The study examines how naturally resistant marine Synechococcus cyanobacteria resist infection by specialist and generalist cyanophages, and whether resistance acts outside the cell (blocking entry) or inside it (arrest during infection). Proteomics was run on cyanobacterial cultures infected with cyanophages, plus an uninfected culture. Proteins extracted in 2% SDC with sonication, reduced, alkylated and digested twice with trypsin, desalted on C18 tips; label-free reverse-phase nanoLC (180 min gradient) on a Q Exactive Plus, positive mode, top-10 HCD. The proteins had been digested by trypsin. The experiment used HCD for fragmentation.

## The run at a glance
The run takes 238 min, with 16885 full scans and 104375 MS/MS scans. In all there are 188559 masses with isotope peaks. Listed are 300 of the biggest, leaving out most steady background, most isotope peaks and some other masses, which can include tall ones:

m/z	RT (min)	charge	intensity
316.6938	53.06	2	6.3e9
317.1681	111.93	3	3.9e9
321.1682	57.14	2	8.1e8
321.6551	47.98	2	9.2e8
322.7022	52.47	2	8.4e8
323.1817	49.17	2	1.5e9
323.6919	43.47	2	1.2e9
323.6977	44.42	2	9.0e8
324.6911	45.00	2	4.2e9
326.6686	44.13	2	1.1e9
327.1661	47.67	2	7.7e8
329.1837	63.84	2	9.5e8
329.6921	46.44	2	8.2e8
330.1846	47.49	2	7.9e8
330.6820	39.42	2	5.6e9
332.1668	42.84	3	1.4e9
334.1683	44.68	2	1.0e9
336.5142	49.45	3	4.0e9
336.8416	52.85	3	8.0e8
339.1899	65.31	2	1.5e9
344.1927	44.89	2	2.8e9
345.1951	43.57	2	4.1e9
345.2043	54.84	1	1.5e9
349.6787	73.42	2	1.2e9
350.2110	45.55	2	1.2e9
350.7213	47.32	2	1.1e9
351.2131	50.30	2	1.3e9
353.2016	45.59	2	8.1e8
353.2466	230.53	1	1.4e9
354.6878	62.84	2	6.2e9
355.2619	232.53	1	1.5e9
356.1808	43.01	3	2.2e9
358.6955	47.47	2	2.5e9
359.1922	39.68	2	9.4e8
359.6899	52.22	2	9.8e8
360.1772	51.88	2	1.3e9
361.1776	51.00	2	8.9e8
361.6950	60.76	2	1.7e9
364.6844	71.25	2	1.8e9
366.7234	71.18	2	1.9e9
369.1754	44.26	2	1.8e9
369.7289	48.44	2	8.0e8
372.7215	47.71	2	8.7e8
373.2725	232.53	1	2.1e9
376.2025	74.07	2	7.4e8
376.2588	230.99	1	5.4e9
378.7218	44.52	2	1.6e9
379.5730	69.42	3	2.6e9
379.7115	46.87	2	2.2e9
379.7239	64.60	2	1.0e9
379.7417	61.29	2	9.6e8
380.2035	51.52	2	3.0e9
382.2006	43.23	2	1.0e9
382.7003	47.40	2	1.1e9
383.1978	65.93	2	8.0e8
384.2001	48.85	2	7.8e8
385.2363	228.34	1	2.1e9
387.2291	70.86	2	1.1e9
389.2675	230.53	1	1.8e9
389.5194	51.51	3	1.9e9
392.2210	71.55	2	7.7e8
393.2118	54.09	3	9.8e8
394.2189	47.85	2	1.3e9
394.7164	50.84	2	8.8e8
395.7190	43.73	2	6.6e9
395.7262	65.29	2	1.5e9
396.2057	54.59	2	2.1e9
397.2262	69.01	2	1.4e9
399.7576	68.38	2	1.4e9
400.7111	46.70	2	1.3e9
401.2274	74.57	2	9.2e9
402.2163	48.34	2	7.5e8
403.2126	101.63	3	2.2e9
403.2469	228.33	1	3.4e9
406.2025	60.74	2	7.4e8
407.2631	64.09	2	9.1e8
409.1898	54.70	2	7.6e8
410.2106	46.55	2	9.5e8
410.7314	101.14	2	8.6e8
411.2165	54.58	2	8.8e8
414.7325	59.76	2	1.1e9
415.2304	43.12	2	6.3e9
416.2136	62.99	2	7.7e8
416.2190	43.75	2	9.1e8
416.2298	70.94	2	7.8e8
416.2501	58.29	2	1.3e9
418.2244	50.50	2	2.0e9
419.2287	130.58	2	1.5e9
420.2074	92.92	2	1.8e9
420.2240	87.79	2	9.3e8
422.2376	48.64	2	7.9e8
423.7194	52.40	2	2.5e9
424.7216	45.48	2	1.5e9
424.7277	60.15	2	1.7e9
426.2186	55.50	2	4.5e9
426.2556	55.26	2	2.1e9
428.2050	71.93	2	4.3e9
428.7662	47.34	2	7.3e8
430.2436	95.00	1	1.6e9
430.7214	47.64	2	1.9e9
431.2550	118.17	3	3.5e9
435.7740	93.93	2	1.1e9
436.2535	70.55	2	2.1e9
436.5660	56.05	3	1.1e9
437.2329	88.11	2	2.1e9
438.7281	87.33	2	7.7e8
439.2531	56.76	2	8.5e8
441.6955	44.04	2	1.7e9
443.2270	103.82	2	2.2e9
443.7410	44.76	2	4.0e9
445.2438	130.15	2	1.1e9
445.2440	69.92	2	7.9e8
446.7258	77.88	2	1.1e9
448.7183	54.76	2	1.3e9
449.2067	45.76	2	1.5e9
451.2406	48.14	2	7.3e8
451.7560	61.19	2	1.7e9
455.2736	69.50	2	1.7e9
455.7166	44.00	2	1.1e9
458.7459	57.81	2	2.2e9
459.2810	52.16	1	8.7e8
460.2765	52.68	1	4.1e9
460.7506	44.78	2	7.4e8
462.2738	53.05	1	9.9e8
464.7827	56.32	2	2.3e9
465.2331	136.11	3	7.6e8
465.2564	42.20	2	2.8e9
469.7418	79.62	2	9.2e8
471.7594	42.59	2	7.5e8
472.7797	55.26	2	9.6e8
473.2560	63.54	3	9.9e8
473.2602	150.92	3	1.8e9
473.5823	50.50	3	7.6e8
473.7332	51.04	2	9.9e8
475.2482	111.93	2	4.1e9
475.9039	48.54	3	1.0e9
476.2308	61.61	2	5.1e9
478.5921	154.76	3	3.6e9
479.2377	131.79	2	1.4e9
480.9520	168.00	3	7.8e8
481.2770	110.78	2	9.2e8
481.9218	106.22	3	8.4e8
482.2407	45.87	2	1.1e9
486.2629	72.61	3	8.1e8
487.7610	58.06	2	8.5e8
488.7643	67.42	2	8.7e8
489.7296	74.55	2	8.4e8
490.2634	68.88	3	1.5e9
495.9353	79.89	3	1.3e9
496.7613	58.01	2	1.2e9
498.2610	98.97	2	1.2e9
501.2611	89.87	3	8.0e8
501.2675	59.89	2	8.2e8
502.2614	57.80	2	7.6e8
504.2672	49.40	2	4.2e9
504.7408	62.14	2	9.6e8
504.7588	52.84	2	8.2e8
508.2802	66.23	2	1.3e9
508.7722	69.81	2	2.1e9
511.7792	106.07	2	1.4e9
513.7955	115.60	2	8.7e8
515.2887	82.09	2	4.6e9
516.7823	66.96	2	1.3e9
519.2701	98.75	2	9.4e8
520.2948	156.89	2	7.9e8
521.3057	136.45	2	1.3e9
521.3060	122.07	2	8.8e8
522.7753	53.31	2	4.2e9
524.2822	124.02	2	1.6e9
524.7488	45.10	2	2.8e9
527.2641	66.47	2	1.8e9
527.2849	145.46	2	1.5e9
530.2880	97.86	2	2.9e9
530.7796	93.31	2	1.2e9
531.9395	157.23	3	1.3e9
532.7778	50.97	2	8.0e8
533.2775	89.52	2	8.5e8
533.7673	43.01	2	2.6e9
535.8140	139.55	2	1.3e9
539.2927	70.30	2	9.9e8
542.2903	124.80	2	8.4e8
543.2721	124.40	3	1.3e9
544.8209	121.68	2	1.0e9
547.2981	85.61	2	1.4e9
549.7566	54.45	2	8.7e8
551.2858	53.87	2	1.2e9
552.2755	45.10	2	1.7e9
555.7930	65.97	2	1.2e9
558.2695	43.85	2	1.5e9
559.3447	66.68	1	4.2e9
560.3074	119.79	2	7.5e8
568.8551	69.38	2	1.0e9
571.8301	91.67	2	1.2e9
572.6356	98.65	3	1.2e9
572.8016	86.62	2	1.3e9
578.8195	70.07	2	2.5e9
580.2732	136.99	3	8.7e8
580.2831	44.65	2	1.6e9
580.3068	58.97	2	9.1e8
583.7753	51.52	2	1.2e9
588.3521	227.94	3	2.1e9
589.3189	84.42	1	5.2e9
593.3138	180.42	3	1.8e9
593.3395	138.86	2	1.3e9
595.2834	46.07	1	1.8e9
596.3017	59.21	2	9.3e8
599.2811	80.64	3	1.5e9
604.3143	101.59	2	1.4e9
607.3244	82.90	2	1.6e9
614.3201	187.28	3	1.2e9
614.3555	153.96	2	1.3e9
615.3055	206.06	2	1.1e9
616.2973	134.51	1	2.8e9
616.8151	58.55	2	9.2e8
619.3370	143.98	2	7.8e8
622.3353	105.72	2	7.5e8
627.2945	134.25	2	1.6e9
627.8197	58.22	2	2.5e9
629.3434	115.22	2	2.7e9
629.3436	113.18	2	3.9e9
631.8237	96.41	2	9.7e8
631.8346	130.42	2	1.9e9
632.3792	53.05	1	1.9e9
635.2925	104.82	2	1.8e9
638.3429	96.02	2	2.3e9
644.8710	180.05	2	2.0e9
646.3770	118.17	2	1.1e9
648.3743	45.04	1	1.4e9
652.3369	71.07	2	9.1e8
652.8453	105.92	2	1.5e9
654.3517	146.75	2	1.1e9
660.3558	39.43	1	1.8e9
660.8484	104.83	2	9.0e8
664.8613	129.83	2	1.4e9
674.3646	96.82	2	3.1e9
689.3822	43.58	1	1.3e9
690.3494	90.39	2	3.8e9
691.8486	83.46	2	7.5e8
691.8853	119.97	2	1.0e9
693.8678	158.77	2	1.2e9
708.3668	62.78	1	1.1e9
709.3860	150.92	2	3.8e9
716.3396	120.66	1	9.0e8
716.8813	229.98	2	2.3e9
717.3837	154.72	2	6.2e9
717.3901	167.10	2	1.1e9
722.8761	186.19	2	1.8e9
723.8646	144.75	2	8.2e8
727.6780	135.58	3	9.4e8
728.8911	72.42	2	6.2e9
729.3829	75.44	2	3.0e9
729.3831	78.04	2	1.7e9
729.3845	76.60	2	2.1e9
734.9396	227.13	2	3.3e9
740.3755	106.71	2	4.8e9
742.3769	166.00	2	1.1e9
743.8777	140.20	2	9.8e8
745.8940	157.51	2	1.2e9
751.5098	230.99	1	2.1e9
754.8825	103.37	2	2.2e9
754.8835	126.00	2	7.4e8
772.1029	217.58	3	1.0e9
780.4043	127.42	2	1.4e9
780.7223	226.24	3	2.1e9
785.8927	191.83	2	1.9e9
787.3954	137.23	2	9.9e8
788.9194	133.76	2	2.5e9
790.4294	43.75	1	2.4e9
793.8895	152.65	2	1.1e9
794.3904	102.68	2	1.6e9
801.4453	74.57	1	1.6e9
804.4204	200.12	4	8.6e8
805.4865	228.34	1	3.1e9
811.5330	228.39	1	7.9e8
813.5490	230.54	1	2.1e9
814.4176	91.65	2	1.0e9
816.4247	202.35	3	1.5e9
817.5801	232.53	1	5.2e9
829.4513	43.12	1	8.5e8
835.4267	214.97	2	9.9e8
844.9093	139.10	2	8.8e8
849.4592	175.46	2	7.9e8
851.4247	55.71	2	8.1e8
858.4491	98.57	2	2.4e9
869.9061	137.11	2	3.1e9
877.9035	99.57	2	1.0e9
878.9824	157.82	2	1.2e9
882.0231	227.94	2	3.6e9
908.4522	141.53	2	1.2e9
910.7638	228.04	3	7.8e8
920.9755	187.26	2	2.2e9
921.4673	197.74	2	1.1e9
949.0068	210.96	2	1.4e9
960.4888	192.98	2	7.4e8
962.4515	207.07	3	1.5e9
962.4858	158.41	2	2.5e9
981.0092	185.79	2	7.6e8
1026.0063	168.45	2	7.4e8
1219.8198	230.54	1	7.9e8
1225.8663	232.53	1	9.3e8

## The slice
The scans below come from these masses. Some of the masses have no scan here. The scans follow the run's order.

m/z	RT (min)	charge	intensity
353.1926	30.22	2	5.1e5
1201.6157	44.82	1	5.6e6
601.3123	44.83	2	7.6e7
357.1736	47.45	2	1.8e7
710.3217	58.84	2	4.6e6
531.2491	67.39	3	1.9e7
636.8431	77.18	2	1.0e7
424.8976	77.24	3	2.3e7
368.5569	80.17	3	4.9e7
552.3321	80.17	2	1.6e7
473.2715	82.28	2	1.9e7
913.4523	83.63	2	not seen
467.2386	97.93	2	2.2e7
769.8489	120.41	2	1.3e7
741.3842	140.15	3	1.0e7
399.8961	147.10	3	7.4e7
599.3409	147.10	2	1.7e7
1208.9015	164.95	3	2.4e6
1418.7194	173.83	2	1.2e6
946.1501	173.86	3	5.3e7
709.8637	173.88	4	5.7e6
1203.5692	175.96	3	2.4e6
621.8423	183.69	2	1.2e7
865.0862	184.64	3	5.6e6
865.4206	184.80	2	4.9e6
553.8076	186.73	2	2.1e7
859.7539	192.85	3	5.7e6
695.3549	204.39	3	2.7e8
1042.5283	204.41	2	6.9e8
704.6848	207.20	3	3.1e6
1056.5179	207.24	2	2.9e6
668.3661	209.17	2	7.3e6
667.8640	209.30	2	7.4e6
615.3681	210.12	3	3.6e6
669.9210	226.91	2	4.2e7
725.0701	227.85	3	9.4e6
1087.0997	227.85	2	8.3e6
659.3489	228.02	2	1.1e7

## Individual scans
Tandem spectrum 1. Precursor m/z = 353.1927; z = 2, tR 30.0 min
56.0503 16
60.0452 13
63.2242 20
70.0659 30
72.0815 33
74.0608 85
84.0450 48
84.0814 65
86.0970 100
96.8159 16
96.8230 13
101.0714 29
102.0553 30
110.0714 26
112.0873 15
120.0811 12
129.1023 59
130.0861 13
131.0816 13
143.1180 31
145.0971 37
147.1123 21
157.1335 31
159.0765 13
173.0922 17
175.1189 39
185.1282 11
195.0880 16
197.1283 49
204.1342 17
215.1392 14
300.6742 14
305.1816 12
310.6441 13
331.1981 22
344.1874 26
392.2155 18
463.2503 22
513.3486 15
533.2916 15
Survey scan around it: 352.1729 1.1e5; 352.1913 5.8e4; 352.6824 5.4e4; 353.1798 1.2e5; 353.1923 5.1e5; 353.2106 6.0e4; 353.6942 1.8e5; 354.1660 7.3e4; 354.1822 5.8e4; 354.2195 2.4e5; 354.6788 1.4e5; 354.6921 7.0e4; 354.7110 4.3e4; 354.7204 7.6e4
Shortlist:
1. TATTPSK | moderate, 80%
Fragment ions:
a1	74.0608
imm K-17	84.0814
y1-18	129.1023
a2	145.0971
imm P	70.0659
prec-18^2	344.1874
y3	331.1981
y1	147.1123
b2	173.0922
y5	533.2916
y1-17	130.0861
imm S	60.0452

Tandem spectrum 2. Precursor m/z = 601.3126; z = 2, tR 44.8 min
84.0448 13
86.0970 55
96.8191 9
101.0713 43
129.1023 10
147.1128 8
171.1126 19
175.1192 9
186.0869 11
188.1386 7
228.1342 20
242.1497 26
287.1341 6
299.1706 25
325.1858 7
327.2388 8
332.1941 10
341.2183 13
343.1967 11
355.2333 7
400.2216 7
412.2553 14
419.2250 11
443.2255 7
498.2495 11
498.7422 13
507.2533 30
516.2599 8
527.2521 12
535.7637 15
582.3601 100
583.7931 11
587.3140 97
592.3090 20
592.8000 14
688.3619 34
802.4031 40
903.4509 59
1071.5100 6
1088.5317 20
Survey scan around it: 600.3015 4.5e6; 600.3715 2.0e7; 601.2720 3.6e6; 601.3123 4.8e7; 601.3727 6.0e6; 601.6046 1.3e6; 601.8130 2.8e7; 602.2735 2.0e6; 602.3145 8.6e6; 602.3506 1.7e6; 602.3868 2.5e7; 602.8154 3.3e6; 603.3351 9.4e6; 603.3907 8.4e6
Shortlist:
1. IGQTNTPASGGAK | very strong, 99%
Fragment ions:
y7	587.3140
y10	903.4509
imm L/I	86.0970
imm Q	101.0713
y9	802.4031
y8	688.3619
y11-18^2	507.2533
b3	299.1706
y12	1088.5317
prec-18^2	592.3090
b2	171.1126
y12-18^2	535.7637
prec-17^2	592.8000
imm Q-17	84.0448
int GQ	186.0869
y5	419.2250
y1-18	129.1023
y4	332.1941
y11^2	516.2599
y1	147.1128
y10-18^2	443.2255
b4	400.2216
y12-17	1071.5100
int GQT	287.1341

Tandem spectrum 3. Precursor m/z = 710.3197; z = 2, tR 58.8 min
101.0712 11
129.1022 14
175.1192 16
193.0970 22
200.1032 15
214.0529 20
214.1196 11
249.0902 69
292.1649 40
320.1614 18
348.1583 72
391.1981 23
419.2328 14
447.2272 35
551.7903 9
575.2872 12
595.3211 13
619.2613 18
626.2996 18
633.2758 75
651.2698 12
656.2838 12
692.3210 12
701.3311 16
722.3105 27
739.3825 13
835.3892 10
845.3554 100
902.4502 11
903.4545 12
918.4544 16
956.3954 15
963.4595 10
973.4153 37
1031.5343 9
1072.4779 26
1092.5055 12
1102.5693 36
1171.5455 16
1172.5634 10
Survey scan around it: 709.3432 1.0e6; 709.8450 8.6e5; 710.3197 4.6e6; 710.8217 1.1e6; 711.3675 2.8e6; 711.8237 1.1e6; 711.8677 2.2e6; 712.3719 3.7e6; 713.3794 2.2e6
Shortlist:
1. TM[Oxidation]VVQPDPSGGC[Carbamidomethyl]R | very strong, 99%
Fragment ions:
y8	845.3554
y6	633.2758
b3	348.1583
b2	249.0902
y9	973.4153
b4	447.2272
y10	1072.4779
a3	320.1614
y1	175.1192
y11	1171.5455
y9-17	956.3954
a4	419.2328
b5	575.2872
imm Q	101.0712

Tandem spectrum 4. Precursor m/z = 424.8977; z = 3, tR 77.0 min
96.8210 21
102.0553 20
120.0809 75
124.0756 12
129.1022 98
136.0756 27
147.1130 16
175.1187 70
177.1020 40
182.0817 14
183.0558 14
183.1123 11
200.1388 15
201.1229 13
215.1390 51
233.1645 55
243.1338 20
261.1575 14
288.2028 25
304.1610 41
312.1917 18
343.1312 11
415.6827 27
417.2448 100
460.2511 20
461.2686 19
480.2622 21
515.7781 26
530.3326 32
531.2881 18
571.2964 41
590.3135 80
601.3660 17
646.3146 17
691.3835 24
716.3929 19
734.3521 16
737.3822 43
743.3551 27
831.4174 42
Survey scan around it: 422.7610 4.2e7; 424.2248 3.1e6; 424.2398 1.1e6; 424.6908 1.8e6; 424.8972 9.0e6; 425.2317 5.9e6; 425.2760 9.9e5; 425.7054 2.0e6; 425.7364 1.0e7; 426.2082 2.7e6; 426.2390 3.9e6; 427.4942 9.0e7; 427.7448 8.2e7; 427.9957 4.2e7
Shortlist:
1. LEAKDDALIER | very strong, 99%
Fragment ions:
y3	417.2448
y1	175.1187
a2	215.1390
y7	831.4174
y2	304.1610
y10-18^2	571.2964
y4	530.3326
b7	743.3551
y9^2	515.7781
y8^2	480.2622
imm E	102.0553
b2	243.1338
y6	716.3929
y5	601.3660

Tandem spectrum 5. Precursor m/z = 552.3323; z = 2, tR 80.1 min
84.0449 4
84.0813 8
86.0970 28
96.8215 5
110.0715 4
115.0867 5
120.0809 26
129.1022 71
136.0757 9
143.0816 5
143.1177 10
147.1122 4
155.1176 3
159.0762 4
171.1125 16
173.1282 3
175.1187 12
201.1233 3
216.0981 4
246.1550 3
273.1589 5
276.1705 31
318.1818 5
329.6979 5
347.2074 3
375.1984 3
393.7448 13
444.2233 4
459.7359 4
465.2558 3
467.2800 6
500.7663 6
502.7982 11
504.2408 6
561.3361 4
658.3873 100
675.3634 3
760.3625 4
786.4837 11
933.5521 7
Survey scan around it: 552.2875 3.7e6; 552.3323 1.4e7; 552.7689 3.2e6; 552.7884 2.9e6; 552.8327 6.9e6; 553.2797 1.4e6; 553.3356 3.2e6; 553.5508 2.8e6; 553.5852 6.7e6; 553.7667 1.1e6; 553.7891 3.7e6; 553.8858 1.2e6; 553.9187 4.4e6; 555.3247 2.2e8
Shortlist:
1. VAFKPTATIR | very strong, 99%
Fragment ions:
y6	658.3873
int FK	276.1705
imm L/I	86.0970
imm F	120.0809
b2	171.1125
y7^2	393.7448
y1	175.1187
y9^2	502.7982
y7	786.4837
a2	143.1177
imm K-17	84.0813
y8	933.5521
y8^2	467.2800
b3	318.1818
y6^2	329.6979
y5	561.3361
int AFK	347.2074

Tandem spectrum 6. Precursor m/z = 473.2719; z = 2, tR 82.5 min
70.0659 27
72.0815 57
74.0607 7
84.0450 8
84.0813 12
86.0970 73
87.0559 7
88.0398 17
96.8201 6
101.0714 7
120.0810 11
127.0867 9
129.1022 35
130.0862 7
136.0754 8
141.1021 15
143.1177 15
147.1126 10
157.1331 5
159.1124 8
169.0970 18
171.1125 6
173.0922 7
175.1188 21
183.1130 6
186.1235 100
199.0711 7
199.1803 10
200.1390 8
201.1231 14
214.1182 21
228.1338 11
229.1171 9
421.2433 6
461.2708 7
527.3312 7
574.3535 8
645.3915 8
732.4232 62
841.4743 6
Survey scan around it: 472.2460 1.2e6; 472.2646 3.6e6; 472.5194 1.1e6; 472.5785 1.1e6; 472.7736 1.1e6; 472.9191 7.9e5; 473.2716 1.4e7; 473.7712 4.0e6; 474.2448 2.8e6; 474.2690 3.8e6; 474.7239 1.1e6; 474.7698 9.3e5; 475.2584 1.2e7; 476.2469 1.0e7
Shortlist:
1. NVSALNSLK | very strong, 99%
Fragment ions:
a2	186.1235
imm L/I	86.0970
y7	732.4232
imm V	72.0815
y1-18	129.1022
b2	214.1182
int SL	201.1231
imm K-17	84.0813
int LN	228.1338
y1	147.1126
int LN-28	200.1390
y6	645.3915
y5	574.3535
a1	87.0559
y1-17	130.0862
y4	461.2708
int SL-18	183.1130

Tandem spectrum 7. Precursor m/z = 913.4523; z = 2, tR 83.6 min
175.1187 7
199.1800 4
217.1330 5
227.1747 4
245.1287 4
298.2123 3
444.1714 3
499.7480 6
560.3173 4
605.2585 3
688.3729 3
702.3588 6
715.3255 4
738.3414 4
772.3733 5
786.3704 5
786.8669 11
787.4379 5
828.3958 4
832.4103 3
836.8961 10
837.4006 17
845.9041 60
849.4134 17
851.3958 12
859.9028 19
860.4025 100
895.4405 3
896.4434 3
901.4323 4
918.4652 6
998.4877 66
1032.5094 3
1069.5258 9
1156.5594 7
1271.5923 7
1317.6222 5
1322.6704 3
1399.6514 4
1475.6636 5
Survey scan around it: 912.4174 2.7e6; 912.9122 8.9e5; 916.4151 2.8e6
Shortlist:
1. LIAEQDSAPPSNEEVAR | very strong, 99%
Fragment ions:
y9	998.4877
y10	1069.5258
y1	175.1187
y12	1271.5923
y11	1156.5594
y9^2	499.7480
y7-18	786.3704
y8	901.4323
y13	1399.6514
b2	227.1747
a2	199.1800
int AEQD	444.1714
b3	298.2123

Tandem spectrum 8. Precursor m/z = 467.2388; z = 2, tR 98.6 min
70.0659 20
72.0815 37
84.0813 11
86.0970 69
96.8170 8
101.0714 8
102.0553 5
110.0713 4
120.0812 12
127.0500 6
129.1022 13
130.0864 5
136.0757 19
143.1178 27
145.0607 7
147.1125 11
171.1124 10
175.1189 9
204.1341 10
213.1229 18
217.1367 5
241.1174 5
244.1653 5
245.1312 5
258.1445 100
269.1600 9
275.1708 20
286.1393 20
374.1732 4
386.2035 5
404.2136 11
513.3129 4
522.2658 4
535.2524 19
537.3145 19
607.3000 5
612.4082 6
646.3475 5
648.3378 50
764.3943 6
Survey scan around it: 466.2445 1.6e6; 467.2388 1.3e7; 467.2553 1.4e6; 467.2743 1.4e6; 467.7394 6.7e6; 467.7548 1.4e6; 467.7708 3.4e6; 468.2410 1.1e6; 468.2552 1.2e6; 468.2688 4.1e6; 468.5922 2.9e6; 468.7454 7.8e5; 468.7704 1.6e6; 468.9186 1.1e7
Shortlist:
1. DGLLDC[Carbamidomethyl]LK | strong, 90%
Fragment ions:
a3	258.1445
imm L/I	86.0970
y5	648.3378
int GL-28	143.1178
b3	286.1393
y4	535.2524
y1-18	129.1022
y1	147.1125
imm K-17	84.0813
int GL	171.1124
a2	145.0607
y1-17	130.0864

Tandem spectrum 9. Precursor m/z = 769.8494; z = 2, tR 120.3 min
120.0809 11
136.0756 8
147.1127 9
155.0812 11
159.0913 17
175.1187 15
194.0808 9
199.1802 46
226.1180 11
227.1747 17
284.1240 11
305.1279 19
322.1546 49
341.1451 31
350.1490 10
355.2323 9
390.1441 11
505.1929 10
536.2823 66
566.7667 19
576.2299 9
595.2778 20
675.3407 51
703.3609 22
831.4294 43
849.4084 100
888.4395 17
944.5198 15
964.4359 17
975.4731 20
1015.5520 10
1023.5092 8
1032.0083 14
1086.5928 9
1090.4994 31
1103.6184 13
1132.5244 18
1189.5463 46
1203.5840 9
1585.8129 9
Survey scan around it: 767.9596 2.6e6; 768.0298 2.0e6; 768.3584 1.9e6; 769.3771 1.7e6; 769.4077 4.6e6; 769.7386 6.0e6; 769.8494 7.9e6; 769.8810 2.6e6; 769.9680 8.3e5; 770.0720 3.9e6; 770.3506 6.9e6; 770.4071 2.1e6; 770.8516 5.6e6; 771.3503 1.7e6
Shortlist:
1. WYGPADPTDPTYR | very strong, 99%
Fragment ions:
y7	849.4084
y4	536.2823
a2	322.1546
y11	1189.5463
int GPAD	341.1451
y11^2	595.2778
y10^2	566.7667
y10	1132.5244
y8	964.4359
imm W	159.0913
y1	175.1187
int GPA	226.1180
int PAD	284.1240
int GP	155.0812
b2	350.1490
imm Y	136.0756

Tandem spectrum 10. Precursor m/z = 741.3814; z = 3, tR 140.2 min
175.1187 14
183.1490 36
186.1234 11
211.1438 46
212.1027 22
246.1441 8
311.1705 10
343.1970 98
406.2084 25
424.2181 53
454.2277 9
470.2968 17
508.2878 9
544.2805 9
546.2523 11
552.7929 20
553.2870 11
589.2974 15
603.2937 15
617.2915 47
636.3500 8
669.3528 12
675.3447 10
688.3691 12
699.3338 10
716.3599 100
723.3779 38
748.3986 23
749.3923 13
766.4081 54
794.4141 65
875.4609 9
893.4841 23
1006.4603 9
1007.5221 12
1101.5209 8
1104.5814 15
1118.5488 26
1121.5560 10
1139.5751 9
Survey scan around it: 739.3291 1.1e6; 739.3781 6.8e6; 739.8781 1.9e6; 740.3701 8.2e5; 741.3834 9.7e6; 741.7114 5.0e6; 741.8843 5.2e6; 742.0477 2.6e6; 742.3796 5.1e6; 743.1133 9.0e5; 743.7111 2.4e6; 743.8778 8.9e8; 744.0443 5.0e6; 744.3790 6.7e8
Shortlist:
1. [Carbamidomethyl]-VFKLNTDENPNVASQYGIR | very weak, 35%
2. VFK[Carbamidomethyl]LNTDENPNVASQYGIR | very weak, 20%
3. VFKLNTD[Carbamidomethyl]ENPNVASQYGIR | very weak, 10%
Fragment ions (best match):
y7	794.4141
y6	723.3779
b9	1118.5488
y8	893.4841
y10^2	552.7929
y10	1104.5814
y1	175.1187
y9	1007.5221
int PNV	311.1705
y4	508.2878
y10-17^2	544.2805
b7	875.4609
y5	636.3500
b9-17	1101.5209

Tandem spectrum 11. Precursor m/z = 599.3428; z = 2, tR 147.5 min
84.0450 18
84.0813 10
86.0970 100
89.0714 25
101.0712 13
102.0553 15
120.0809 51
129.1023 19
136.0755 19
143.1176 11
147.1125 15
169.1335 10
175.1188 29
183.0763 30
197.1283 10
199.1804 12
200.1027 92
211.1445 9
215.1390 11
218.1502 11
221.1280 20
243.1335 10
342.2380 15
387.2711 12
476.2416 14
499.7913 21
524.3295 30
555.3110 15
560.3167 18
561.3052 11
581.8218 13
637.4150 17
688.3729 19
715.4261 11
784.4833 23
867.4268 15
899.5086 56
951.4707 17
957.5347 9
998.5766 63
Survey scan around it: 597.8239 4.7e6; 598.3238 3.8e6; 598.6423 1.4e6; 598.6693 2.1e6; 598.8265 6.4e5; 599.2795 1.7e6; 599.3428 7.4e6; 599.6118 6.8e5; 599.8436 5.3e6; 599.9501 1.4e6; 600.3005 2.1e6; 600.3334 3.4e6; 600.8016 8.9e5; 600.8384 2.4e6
Shortlist:
1. AQVDFIHLVR | very strong, 99%
Fragment ions:
imm L/I	86.0970
b2	200.1027
y8	998.5766
y7	899.5086
imm F	120.0809
y4	524.3295
b2-17	183.0763
y1	175.1188
y6	784.4833
y8^2	499.7913
imm Q-17	84.0450
y5	637.4150
y9-17^2	555.3110
imm Q	101.0712
y3	387.2711

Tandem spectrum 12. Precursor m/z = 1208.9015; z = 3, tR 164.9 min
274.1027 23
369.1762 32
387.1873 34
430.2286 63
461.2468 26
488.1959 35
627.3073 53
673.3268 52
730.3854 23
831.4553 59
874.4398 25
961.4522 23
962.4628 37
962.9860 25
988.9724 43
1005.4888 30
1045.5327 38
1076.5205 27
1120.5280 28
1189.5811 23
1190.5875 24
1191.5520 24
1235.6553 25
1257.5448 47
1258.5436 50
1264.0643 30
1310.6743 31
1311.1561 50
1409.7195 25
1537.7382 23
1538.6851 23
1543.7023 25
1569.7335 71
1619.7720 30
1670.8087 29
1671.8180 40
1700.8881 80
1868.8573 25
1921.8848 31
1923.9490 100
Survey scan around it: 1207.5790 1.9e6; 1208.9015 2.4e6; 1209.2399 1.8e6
Shortlist:
1. ADSLVN[Deamidated]GAAQAVYTKFPYTTQM[Oxidation]EGPNYSATPEGK as its M+1 isotope | weak, 40%
2. ADSLVNGAAQAVYTKFPYTTQ[Deamidated]M[Oxidation]EGPNYSATPEGK as its M+1 isotope | very weak, 15%
Fragment ions (best match):
y29^2	1569.7335
y4	430.2286
b4	387.1873
b4-18	369.1762
y11	1120.5280
b3	274.1027
b29-17^2	1538.6851

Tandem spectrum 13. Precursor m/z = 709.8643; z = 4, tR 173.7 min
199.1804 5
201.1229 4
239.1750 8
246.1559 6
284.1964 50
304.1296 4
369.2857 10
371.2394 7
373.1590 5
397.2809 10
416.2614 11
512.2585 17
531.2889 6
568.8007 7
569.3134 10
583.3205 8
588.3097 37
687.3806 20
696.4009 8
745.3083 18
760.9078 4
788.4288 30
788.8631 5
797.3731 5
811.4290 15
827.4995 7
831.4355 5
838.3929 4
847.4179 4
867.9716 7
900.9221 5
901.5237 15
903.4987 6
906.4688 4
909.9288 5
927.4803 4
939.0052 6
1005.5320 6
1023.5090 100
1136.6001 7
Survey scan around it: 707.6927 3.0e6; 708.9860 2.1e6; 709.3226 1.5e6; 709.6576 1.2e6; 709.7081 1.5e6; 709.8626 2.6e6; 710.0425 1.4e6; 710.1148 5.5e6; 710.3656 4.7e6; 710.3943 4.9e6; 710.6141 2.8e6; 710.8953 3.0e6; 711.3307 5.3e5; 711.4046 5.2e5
Shortlist:
1. QQIEDYDKSVSVSNVGSVLTVGDGIAR | strong, 90%
Fragment ions:
y6	588.3097
y8	788.4288
y7	687.3806
y4	416.2614
y5	531.2889
y2	246.1559
b17-18^2	909.9288
b14-17^2	788.8631
b14^2	797.3731
b15-17^2	838.3929
Further peaks fit a co-eluting peptide: VALLPDDLPDPVR (2+), giving b3 284.1964, y3 371.2394, b4 397.2809, y5 583.3205, y6 696.4009, y7 811.4290, y9 1023.5090, y10 1136.6001

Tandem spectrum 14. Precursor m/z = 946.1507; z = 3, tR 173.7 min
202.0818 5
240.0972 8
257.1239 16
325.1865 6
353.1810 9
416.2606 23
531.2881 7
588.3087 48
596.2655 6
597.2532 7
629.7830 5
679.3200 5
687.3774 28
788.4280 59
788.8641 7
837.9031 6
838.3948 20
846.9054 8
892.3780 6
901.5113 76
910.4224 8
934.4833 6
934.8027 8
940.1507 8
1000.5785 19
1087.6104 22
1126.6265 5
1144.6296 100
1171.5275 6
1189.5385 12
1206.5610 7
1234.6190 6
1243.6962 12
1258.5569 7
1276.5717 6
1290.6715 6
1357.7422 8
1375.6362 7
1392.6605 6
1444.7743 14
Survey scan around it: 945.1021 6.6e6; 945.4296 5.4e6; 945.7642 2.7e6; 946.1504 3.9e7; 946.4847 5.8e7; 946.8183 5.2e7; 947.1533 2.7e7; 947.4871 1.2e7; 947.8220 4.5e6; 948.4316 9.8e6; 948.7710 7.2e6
The same neutral mass as scan 13, in a different charge state and at about the same time. The peaks in common include scan 13's y4, y5, y6, y7 and y8.
Shortlist:
1. QQIEDYDKSVSVSNVGSVLTVGDGIAR | very strong, 99%
Fragment ions:
y12	1144.6296
y9	901.5113
y8	788.4280
y6	588.3087
y7	687.3774
y4	416.2606
y11	1087.6104
b15-17^2	838.3948
y10	1000.5785
b2	257.1239
y15	1444.7743
y13	1243.6962
b10-17	1189.5385
b3-17	353.1810
prec-18^3	940.1507
b2-17	240.0972
b17-17^2	910.4224
y14	1357.7422
b15^2	846.9054
b5-17	597.2532
y5	531.2881
b14-17^2	788.8641
b10	1206.5610
b12-17	1375.6362
b12	1392.6605
b5-18	596.2655
b15-18^2	837.9031
b11-17	1276.5717
y12-18	1126.6265
int SN	202.0818

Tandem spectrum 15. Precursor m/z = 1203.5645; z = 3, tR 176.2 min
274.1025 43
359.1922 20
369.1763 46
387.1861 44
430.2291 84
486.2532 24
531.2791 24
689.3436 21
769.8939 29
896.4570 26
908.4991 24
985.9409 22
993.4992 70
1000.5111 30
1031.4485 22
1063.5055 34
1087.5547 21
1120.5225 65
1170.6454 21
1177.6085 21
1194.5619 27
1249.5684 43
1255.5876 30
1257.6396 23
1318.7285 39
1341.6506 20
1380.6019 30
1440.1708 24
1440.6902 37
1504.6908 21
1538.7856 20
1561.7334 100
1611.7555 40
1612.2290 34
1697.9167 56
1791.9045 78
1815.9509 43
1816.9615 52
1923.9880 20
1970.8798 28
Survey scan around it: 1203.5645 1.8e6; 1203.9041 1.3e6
Shortlist:
1. ADSLVN[Deamidated]GAAQAVYTKFPYTTQMEGPNYSATPEGK as its M+1 isotope | moderate, 75%
2. ADSLVNGAAQ[Deamidated]AVYTKFPYTTQMEGPNYSATPEGK as its M+1 isotope | very weak, 15%
Fragment ions (best match):
y29^2	1561.7334
y4	430.2291
y11	1120.5225
b4-18	369.1763
b4	387.1861
y12	1249.5684
b3	274.1025
y10	1063.5055
y22^2	1255.5876
y13	1380.6019
y18	1970.8798
b5	486.2532
y26^2	1440.1708
y5	531.2791
y18^2	985.9409
y7	689.3436
a4	359.1922

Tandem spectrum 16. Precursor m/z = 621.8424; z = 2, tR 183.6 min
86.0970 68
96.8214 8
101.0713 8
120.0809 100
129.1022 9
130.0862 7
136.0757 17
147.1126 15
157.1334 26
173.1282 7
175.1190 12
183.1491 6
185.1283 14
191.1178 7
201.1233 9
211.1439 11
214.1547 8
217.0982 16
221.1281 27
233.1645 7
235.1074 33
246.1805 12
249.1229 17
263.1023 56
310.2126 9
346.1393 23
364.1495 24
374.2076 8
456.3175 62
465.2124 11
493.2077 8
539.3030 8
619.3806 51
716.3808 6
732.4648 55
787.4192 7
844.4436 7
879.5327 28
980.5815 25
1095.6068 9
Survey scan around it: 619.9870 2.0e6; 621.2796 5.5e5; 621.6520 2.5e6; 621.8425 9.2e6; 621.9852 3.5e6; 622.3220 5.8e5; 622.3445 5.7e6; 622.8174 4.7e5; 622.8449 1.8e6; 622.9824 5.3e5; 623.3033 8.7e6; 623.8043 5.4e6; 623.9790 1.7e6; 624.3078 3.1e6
Shortlist:
1. FDTFIYPLVK | very strong, 99%
Fragment ions:
imm F	120.0809
imm L/I	86.0970
y4	456.3175
b2	263.1023
y6	732.4648
y5	619.3806
a2	235.1074
y7	879.5327
int TF-28	221.1281
y8	980.5815
b3	364.1495
b3-18	346.1393
int TF	249.1229
imm Y	136.0757
y1	147.1126
y2	246.1805
int PL	211.1439
y9	1095.6068
int PLV	310.2126
y1-18	129.1022
y9-18^2	539.3030
int IYP	374.2076
b4-18	493.2077
y1-17	130.0862
int PL-28	183.1491

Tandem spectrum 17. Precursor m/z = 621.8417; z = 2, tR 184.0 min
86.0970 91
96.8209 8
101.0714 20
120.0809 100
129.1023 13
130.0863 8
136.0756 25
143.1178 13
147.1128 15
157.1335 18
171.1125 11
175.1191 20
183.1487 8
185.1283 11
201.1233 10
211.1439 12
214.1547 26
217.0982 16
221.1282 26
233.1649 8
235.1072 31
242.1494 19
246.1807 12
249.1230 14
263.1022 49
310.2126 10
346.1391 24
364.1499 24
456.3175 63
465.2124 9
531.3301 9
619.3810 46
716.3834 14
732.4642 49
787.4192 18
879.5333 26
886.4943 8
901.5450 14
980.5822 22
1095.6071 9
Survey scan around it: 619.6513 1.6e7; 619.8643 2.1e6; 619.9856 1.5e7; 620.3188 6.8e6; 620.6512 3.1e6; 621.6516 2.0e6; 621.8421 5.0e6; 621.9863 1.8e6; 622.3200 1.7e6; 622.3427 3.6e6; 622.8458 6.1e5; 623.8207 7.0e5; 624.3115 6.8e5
Same precursor as scan 16 and at about the same time. Shared peaks include scan 16's y1, y2, y4, y5, y6, y7, y8 and y9.
Shortlist:
1. FDTFIYPLVK | very strong, 99%
Fragment ions:
imm F	120.0809
imm L/I	86.0970
y4	456.3175
y6	732.4642
b2	263.1022
y5	619.3810
a2	235.1072
y7	879.5333
int TF-28	221.1282
imm Y	136.0756
b3-18	346.1391
b3	364.1499
y8	980.5822
y1	147.1128
int TF	249.1230
y1-18	129.1023
y2	246.1807
int PL	211.1439
int PLV	310.2126
y9	1095.6071
y1-17	130.0863
int PL-28	183.1487

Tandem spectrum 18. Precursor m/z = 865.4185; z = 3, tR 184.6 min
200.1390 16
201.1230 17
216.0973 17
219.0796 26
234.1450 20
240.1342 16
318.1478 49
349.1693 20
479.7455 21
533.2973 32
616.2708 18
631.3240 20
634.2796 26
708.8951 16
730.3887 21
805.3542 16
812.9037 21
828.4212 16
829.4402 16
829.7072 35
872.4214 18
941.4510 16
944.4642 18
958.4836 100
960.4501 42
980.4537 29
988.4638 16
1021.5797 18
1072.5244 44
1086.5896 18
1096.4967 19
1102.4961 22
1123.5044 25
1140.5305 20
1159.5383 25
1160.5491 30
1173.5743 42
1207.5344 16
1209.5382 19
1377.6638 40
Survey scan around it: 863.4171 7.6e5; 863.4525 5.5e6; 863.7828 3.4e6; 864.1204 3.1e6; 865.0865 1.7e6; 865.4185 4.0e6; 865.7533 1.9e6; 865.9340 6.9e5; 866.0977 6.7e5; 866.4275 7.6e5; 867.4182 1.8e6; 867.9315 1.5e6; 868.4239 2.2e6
Shortlist:
1. M[Oxidation]AVTGGTPWAGGLGFTNPDNVALDSK as its M+2 isotope | strong, 90%
Fragment ions:
y9	958.4836
b3	318.1478
y10	1072.5244
y11	1173.5743
y13	1377.6638
y5	533.2973
b2	219.0796
b12	1102.4961
y9^2	479.7455
y3	349.1693
y2	234.1450
b7-18	616.2708
int TN	216.0973
int VT	201.1230
y9-17	941.4510
b10	988.4638

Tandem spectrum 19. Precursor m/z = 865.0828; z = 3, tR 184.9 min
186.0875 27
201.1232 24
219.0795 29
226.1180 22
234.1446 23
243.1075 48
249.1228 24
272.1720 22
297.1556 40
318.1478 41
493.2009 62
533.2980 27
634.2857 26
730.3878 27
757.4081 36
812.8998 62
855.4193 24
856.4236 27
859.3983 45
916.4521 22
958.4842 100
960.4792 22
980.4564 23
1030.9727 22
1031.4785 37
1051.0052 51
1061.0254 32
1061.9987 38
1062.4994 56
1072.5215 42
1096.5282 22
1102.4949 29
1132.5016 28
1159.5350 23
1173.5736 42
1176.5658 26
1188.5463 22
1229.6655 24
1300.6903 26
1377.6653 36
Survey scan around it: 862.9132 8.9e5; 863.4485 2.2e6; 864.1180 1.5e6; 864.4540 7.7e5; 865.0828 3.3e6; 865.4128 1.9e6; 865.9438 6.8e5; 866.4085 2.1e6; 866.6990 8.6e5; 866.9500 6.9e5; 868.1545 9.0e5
Shortlist:
1. M[Oxidation]AVTGGTPWAGGLGFTNPDNVALDSK as its M+1 isotope | strong, 90%
Fragment ions:
y9	958.4842
y11	1173.5736
y10	1072.5215
b3	318.1478
y13	1377.6653
b12	1102.4949
b2	219.0795
int AGG	186.0875
y5	533.2980
b7	634.2857
y2	234.1446

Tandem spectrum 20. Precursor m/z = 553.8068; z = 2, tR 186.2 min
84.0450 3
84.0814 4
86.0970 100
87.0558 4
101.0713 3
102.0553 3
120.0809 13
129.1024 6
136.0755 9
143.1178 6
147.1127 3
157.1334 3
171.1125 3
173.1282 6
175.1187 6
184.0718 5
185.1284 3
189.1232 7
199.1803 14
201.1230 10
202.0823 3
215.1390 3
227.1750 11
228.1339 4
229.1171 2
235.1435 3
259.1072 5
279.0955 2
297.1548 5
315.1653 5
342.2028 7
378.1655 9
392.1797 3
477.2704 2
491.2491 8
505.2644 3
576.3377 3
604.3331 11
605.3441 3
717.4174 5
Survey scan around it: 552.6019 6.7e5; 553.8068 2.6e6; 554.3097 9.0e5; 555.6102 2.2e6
Shortlist:
1. LLDYVINSLG | very strong, 99%
Fragment ions:
imm L/I	86.0970
a2	199.1803
b2	227.1750
b5	604.3331
int SL	201.1230
imm Y	136.0755
int DYV	378.1655
int LDYV	491.2491
y2	189.1232
b3	342.2028
int SL-28	173.1282
int INS	315.1653
int NS-18	184.0718
b6	717.4174
int INS-18	297.1548
int IN	228.1339
imm N	87.0558
a5	576.3377
b4	505.2644
int NS	202.0823
int LDY	392.1797
y2-18	171.1125
int LD	229.1171
int DY	279.0955
a4	477.2704

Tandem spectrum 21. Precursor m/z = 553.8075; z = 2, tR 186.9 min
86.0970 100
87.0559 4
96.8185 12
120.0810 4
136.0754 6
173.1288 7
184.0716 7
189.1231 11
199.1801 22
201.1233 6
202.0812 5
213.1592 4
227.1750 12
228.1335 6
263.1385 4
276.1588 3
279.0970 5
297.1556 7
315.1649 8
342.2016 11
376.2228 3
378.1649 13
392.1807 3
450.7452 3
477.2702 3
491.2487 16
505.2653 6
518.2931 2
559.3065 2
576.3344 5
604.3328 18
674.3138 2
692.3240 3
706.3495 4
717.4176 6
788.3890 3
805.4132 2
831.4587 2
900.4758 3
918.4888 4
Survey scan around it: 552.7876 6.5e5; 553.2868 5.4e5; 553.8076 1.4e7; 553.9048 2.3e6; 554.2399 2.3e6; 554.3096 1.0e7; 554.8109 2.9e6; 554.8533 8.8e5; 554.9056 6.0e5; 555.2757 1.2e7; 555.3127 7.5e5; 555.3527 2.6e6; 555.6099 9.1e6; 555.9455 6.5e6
The same precursor as scan 20. The peaks in common include that scan's b2, b3, b4, b5, b6 and y2.
Shortlist:
1. LLDYVINSLG | very strong, 99%
Fragment ions:
imm L/I	86.0970
a2	199.1801
b5	604.3328
int LDYV	491.2487
int DYV	378.1649
b2	227.1750
b3	342.2016
y2	189.1231
int INS	315.1649
int INS-18	297.1556
int NS-18	184.0716
int SL-28	173.1288
b6	717.4176
b4	505.2653
int SL	201.1233
int IN	228.1335
imm Y	136.0754
int NS	202.0812
a5	576.3344
int DY	279.0970
imm N	87.0559
b8	918.4888
int VI	213.1592
int YV	263.1385
b8-18	900.4758
int LDY	392.1807
a4	477.2702
int YVI	376.2228
b7	831.4587

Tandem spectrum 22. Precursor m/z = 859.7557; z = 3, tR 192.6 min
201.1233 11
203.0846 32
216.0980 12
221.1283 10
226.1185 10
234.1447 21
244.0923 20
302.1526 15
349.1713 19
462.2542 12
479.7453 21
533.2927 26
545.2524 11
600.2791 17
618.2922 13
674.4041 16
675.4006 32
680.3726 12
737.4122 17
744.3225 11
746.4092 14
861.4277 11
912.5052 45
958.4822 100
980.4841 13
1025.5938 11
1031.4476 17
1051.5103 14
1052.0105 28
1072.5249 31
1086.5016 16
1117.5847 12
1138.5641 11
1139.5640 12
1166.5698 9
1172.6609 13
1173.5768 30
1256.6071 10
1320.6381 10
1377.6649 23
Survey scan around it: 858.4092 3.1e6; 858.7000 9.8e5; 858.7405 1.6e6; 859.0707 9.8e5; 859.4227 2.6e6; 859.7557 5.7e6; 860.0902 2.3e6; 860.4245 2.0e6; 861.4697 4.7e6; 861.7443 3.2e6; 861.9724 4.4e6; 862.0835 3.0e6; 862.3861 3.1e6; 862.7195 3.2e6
Shortlist:
1. MAVTGGTPWAGGLGFTNPDNVALDSK as its M+1 isotope | very strong, 99%
Fragment ions:
y9	958.4822
b2	203.0846
y10	1072.5249
y11	1173.5768
y5	533.2927
y13	1377.6649
y9^2	479.7453
y2	234.1447
y3	349.1713
b7-18	600.2791
b12	1086.5016
b3	302.1526
y7	746.4092
b7	618.2922
int TN	216.0980
y4	462.2542
int VT	201.1233
y8	861.4277
y12	1320.6381
b14	1256.6071

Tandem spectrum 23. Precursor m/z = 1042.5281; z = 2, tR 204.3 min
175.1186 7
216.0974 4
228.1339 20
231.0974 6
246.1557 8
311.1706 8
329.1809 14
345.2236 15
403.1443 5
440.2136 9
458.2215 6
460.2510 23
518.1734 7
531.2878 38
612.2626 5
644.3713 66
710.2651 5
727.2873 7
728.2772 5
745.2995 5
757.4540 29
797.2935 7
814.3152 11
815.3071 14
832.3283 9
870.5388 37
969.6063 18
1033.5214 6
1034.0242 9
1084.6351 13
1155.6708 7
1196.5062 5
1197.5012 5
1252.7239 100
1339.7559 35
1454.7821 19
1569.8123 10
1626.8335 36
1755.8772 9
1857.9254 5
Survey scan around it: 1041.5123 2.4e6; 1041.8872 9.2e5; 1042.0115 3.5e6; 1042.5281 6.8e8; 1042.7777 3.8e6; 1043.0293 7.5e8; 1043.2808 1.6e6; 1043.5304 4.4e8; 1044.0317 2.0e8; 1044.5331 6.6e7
Shortlist:
1. LNTEGDDSPADVLILADVAR | very strong, 99%
Fragment ions:
y12	1252.7239
y6	644.3713
y5	531.2878
y8	870.5388
y16	1626.8335
y13	1339.7559
y7	757.4540
y4	460.2510
b2	228.1339
y14	1454.7821
y9	969.6063
y3	345.2236
b3	329.1809
b8-17	815.3071
y10	1084.6351
b8-18	814.3152
y15	1569.8123
prec-18^2 iso1	1034.0242
b4-18	440.2136
b8	832.3283
y17	1755.8772
y2	246.1557
b3-18	311.1706
y11	1155.6708
y1	175.1186
b7-18	727.2873
int TE	231.0974
prec-18^2	1033.5214
b4	458.2215
b7	745.2995
b6-18	612.2626
b7-17	728.2772
int TEGD	403.1443
b12-18 iso1	1197.5012
b12-18	1196.5062
int NT	216.0974

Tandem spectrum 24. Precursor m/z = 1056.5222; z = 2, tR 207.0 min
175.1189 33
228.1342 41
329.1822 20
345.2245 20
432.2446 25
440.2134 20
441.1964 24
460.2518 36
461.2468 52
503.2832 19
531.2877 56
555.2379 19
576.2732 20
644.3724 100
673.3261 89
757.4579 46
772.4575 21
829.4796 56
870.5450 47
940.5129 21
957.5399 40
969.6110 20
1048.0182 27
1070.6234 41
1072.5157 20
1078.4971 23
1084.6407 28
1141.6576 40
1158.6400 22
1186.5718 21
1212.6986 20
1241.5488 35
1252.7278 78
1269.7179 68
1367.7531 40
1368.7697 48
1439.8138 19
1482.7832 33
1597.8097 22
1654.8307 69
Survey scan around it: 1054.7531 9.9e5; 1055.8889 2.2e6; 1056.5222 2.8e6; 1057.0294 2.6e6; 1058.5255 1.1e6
Against scan 23, this peptide measures about 27.99 Da heavier. Recurring here: that scan's y4, y5, y6, y7, y8, y9, y10 and y12. Shifted by that mass: that scan's y13 to 1367.7531, y14 to 1482.7832, y15 to 1597.8097, y16 to 1654.8307.
Shortlist:
1. LNTEGDDS[Formyl]PADVLILADVAR | strong, 90%
Fragment ions:
y6	644.3724
y12	1252.7278
y16	1654.8307
y5	531.2877
y8	870.5450
y7	757.4579
b2	228.1342
y13	1367.7531
y4	460.2518
y1	175.1189
y14	1482.7832
y10	1084.6407
prec-17^2	1048.0182
b4-17	441.1964
y15	1597.8097
b3	329.1822
y9	969.6110
y3	345.2245
b4-18	440.2134

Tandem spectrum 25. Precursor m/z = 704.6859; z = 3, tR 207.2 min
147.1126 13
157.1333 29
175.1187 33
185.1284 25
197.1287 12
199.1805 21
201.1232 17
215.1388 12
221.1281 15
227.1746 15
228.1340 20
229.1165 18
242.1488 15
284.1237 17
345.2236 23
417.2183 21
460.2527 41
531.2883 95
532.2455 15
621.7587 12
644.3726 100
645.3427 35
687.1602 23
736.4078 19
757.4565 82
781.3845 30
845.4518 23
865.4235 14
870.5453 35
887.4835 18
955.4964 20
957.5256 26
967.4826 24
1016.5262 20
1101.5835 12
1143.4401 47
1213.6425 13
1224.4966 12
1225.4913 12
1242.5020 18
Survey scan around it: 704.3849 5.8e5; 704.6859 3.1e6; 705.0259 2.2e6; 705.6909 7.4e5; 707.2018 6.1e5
Shortlist:
1. LNTEGDDS[Formyl]PADVLILADVAR | very weak, 20%
2. LNT[Formyl]EGDDSPADVLILADVAR | very weak, 15%
Fragment ions (best match):
y6	644.3726
y5	531.2883
y7	757.4565
b11	1143.4401
y4	460.2527
y8	870.5453
y1	175.1187
int LA-28	157.1333
int LA	185.1284
y3	345.2236
int LI-28	199.1805
b2	228.1340
b12	1242.5020
int S[Formyl]PA	284.1237
int LI	227.1746
b12-17	1225.4913
b12-18	1224.4966

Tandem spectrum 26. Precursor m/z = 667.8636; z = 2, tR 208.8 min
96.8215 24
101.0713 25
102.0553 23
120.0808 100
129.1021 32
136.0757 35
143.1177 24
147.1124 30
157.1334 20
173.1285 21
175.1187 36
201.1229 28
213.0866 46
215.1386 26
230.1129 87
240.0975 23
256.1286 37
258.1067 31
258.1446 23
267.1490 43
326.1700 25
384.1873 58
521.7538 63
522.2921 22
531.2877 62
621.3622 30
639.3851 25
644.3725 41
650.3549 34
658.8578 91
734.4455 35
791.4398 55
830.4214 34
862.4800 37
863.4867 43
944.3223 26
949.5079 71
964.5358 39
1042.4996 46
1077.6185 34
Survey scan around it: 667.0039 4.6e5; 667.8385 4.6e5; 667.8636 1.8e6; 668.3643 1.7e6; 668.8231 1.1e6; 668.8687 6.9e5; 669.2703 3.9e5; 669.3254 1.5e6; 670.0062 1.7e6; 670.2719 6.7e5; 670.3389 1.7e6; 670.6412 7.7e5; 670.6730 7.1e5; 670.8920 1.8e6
Shortlist:
1. QELTEIVDFLK | very strong, 99%
Fragment ions:
imm F	120.0808
prec-18^2	658.8578
a2	230.1129
y7	863.4867
y8	964.5358
y6	734.4455
y9	1077.6185
y1-18	129.1021
b2	258.1067
y1	147.1124
y5	621.3622
a1	101.0713
imm E	102.0553
b2-18	240.0975
y4	522.2921
Further peaks fit a co-eluting peptide: VSSLSAFLGEIGR (2+), giving y1 175.1187, y5 531.2877, y6 644.3725, y7 791.4398, y8 862.4800, y9 949.5079

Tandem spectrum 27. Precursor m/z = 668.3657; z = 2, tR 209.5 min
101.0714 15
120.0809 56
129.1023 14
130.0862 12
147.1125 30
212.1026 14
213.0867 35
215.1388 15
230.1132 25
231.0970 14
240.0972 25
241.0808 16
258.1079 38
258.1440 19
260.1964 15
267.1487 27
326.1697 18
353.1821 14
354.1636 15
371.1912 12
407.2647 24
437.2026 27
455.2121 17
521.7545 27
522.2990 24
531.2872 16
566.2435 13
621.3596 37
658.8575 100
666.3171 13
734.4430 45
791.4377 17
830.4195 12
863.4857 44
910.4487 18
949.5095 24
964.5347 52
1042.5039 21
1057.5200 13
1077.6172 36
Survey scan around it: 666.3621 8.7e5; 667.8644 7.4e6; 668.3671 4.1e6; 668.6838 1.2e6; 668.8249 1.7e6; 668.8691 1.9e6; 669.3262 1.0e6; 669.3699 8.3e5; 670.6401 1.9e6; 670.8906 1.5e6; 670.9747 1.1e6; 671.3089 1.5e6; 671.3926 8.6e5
Shortlist:
1. QELTEIVDFLK as its M+1 isotope | strong, 90%
Fragment ions:
prec-18^2	658.8575
imm F	120.0809
y8	964.5347
y6	734.4430
y7	863.4857
b2	258.1079
y5	621.3596
y9	1077.6172
int TE-18	213.0867
y1	147.1125
b2-18	240.0972
a2	230.1132
y3	407.2647
b8-18	910.4487
b4-17	455.2121
b2-17	241.0808
y2	260.1964
int LT	215.1388
b3-17	354.1636
a1	101.0714
b3-18	353.1821
y1-18	129.1023
int TE	231.0970
b9-18	1057.5200
y1-17	130.0862
b3	371.1912

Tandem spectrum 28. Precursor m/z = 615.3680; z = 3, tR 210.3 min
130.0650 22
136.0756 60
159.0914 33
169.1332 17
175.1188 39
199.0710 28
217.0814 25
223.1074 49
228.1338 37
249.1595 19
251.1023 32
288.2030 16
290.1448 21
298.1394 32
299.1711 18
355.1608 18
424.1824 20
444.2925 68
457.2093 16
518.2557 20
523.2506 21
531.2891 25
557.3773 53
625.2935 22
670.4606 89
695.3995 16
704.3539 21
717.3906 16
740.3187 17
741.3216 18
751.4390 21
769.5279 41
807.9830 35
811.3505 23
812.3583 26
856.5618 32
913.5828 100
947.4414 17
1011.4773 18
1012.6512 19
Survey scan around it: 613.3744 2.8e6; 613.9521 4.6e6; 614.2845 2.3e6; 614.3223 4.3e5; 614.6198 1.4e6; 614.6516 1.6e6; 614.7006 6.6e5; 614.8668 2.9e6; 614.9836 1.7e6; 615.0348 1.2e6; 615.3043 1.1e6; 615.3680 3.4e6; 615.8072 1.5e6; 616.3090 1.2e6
Shortlist:
1. VQLLSGHLLEHLLLEK as its M+2 isotope | very weak, 25%
Fragment ions:
b2	228.1338
y14^2	807.9830
y13^2	751.4390
b7-18	717.3906

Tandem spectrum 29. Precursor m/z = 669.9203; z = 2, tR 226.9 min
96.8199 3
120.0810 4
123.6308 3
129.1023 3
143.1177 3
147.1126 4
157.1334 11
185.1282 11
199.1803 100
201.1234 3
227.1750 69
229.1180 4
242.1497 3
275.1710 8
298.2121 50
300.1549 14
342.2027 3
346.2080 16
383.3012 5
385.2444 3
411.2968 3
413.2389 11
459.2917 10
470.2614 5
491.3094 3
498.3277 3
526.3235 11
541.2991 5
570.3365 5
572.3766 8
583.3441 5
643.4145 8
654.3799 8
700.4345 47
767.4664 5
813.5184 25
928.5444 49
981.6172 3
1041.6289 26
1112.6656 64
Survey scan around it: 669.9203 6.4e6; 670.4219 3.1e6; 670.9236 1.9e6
Shortlist:
1. LIALDLGALIAGAK | very strong, 99%
Fragment ions:
a2	199.1803
b2	227.1750
y12	1112.6656
b3	298.2121
y10	928.5444
y8	700.4345
y11	1041.6289
y9	813.5184
y4	346.2080
int ALD	300.1549
int IA	185.1282
int IA-28	157.1334
int IALD	413.2389
b5	526.3235
y5	459.2917
y7	643.4145
y6	572.3766
y3	275.1710
b8	767.4664
a4	383.3012
y1	147.1126
int LD	229.1180
b4	411.2968
y2-17	201.1234
a5	498.3277
int LDL	342.2027
int LGA	242.1497
y1-18	129.1023

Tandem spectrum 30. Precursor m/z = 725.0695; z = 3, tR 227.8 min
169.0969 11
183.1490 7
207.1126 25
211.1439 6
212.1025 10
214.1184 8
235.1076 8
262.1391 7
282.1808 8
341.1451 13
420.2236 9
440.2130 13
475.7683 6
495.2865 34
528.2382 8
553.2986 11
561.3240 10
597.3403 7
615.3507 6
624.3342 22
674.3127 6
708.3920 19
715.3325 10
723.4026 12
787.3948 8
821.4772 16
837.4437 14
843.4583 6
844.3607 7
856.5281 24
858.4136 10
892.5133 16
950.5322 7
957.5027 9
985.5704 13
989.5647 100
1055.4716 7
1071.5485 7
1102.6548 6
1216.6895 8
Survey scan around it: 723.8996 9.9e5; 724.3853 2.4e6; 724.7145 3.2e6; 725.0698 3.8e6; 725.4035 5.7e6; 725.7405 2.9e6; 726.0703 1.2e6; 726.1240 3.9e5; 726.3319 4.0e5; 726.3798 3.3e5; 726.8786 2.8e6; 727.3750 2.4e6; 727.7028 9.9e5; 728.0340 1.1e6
Shortlist:
1. AYPNEVLAVNLPALFSVIDK | very strong, 99%
Fragment ions:
y9	989.5647
y9^2	495.2865
a2	207.1126
int PNEVLA	624.3342
y6	708.3920
y7	821.4772
y8	892.5133
int PNE	341.1451
int PNEV	440.2130
int PA	169.0969
int PNEVL	553.2986
y5	561.3240
int PN	212.1025
b9	957.5027
b2	235.1076
y11	1216.6895
int LPA	282.1808
int VN	214.1184
b7	787.3948
b10	1071.5485
y2	262.1391
int LP-28	183.1490
y10	1102.6548
b6	674.3127
int LP	211.1439
int PALFSV	615.3507

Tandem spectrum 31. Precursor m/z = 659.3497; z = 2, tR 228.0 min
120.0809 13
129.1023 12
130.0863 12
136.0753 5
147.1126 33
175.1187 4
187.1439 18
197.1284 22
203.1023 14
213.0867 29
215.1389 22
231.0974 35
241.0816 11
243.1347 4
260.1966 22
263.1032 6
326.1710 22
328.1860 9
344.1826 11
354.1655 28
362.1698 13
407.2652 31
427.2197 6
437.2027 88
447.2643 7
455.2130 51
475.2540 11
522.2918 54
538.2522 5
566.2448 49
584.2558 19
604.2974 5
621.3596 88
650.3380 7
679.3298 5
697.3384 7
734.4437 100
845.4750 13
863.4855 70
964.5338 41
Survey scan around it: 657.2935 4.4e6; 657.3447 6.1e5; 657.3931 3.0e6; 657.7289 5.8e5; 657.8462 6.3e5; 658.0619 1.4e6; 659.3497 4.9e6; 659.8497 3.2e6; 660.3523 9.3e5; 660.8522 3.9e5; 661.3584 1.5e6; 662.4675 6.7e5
Against scan 26, this peptide measures about 17.03 Da lighter. Shared peaks include scan 26's y1, y4, y5, y6, y7 and y8. Moved by the same mass: scan 26's b2 to 241.0816.
Shortlist:
1. [Gln->pyro-Glu]-QELTEIVDFLK | very strong, 99%
Fragment ions:
y6	734.4437
b4-18	437.2027
y5	621.3596
y7	863.4855
y4	522.2918
b4	455.2130
b5-18	566.2448
y8	964.5338
int TE	231.0974
y1	147.1126
y3	407.2652
a2	213.0867
b3	354.1655
int LT	215.1389
y2	260.1966
int LT-18	197.1284
a3	326.1710
b5	584.2558
int LT-28	187.1439
int TE-28	203.1023
int VDF	362.1698
y7-18	845.4750
imm F	120.0809
y1-17	130.0863
y1-18	129.1023
int IVDF	475.2540
int ELT	344.1826
b2	241.0816
int IVD	328.1860
prec-18^2	650.3380
b6	697.3384
a4	427.2197
int DF	263.1032
b6-18	679.3298
int EL	243.1347

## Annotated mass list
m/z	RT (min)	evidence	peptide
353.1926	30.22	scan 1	TATTPSK (uncertain)
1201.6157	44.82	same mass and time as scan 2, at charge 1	IGQTNTPASGGAK
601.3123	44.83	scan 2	IGQTNTPASGGAK
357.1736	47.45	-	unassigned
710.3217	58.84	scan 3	TM[Oxidation]VVQPDPSGGC[Carbamidomethyl]R
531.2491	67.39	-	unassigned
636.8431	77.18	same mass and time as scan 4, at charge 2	LEAKDDALIER
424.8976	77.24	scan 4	LEAKDDALIER
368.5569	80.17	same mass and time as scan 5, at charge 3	VAFKPTATIR
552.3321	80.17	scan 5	VAFKPTATIR
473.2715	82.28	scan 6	NVSALNSLK
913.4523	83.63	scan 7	LIAEQDSAPPSNEEVAR
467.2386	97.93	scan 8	DGLLDC[Carbamidomethyl]LK
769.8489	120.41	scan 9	WYGPADPTDPTYR
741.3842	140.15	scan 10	[Carbamidomethyl]-VFKLNTDENPNVASQYGIR (only a guess)
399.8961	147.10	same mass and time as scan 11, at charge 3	AQVDFIHLVR
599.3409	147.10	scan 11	AQVDFIHLVR
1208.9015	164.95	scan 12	ADSLVN[Deamidated]GAAQAVYTKFPYTTQM[Oxidation]EGPNYSATPEGK as its M+1 isotope (only a guess)
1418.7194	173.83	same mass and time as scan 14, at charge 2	QQIEDYDKSVSVSNVGSVLTVGDGIAR
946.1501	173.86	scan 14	QQIEDYDKSVSVSNVGSVLTVGDGIAR
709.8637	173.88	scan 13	QQIEDYDKSVSVSNVGSVLTVGDGIAR
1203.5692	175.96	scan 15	ADSLVN[Deamidated]GAAQAVYTKFPYTTQMEGPNYSATPEGK as its M+1 isotope (uncertain)
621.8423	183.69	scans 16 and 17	FDTFIYPLVK
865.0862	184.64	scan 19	M[Oxidation]AVTGGTPWAGGLGFTNPDNVALDSK as its M+1 isotope
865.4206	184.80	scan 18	M[Oxidation]AVTGGTPWAGGLGFTNPDNVALDSK as its M+2 isotope
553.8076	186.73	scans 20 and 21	LLDYVINSLG
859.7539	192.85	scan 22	MAVTGGTPWAGGLGFTNPDNVALDSK as its M+1 isotope
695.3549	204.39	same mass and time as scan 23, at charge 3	LNTEGDDSPADVLILADVAR
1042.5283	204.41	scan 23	LNTEGDDSPADVLILADVAR
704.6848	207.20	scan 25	LNTEGDDS[Formyl]PADVLILADVAR (only a guess)
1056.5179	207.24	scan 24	LNTEGDDS[Formyl]PADVLILADVAR
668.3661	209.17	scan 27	QELTEIVDFLK as its M+1 isotope
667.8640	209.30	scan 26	QELTEIVDFLK
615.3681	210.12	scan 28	VQLLSGHLLEHLLLEK as its M+2 isotope (only a guess)
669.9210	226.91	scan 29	LIALDLGALIAGAK
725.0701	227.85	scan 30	AYPNEVLAVNLPALFSVIDK
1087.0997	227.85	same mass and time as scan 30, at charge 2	AYPNEVLAVNLPALFSVIDK
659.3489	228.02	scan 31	[Gln->pyro-Glu]-QELTEIVDFLK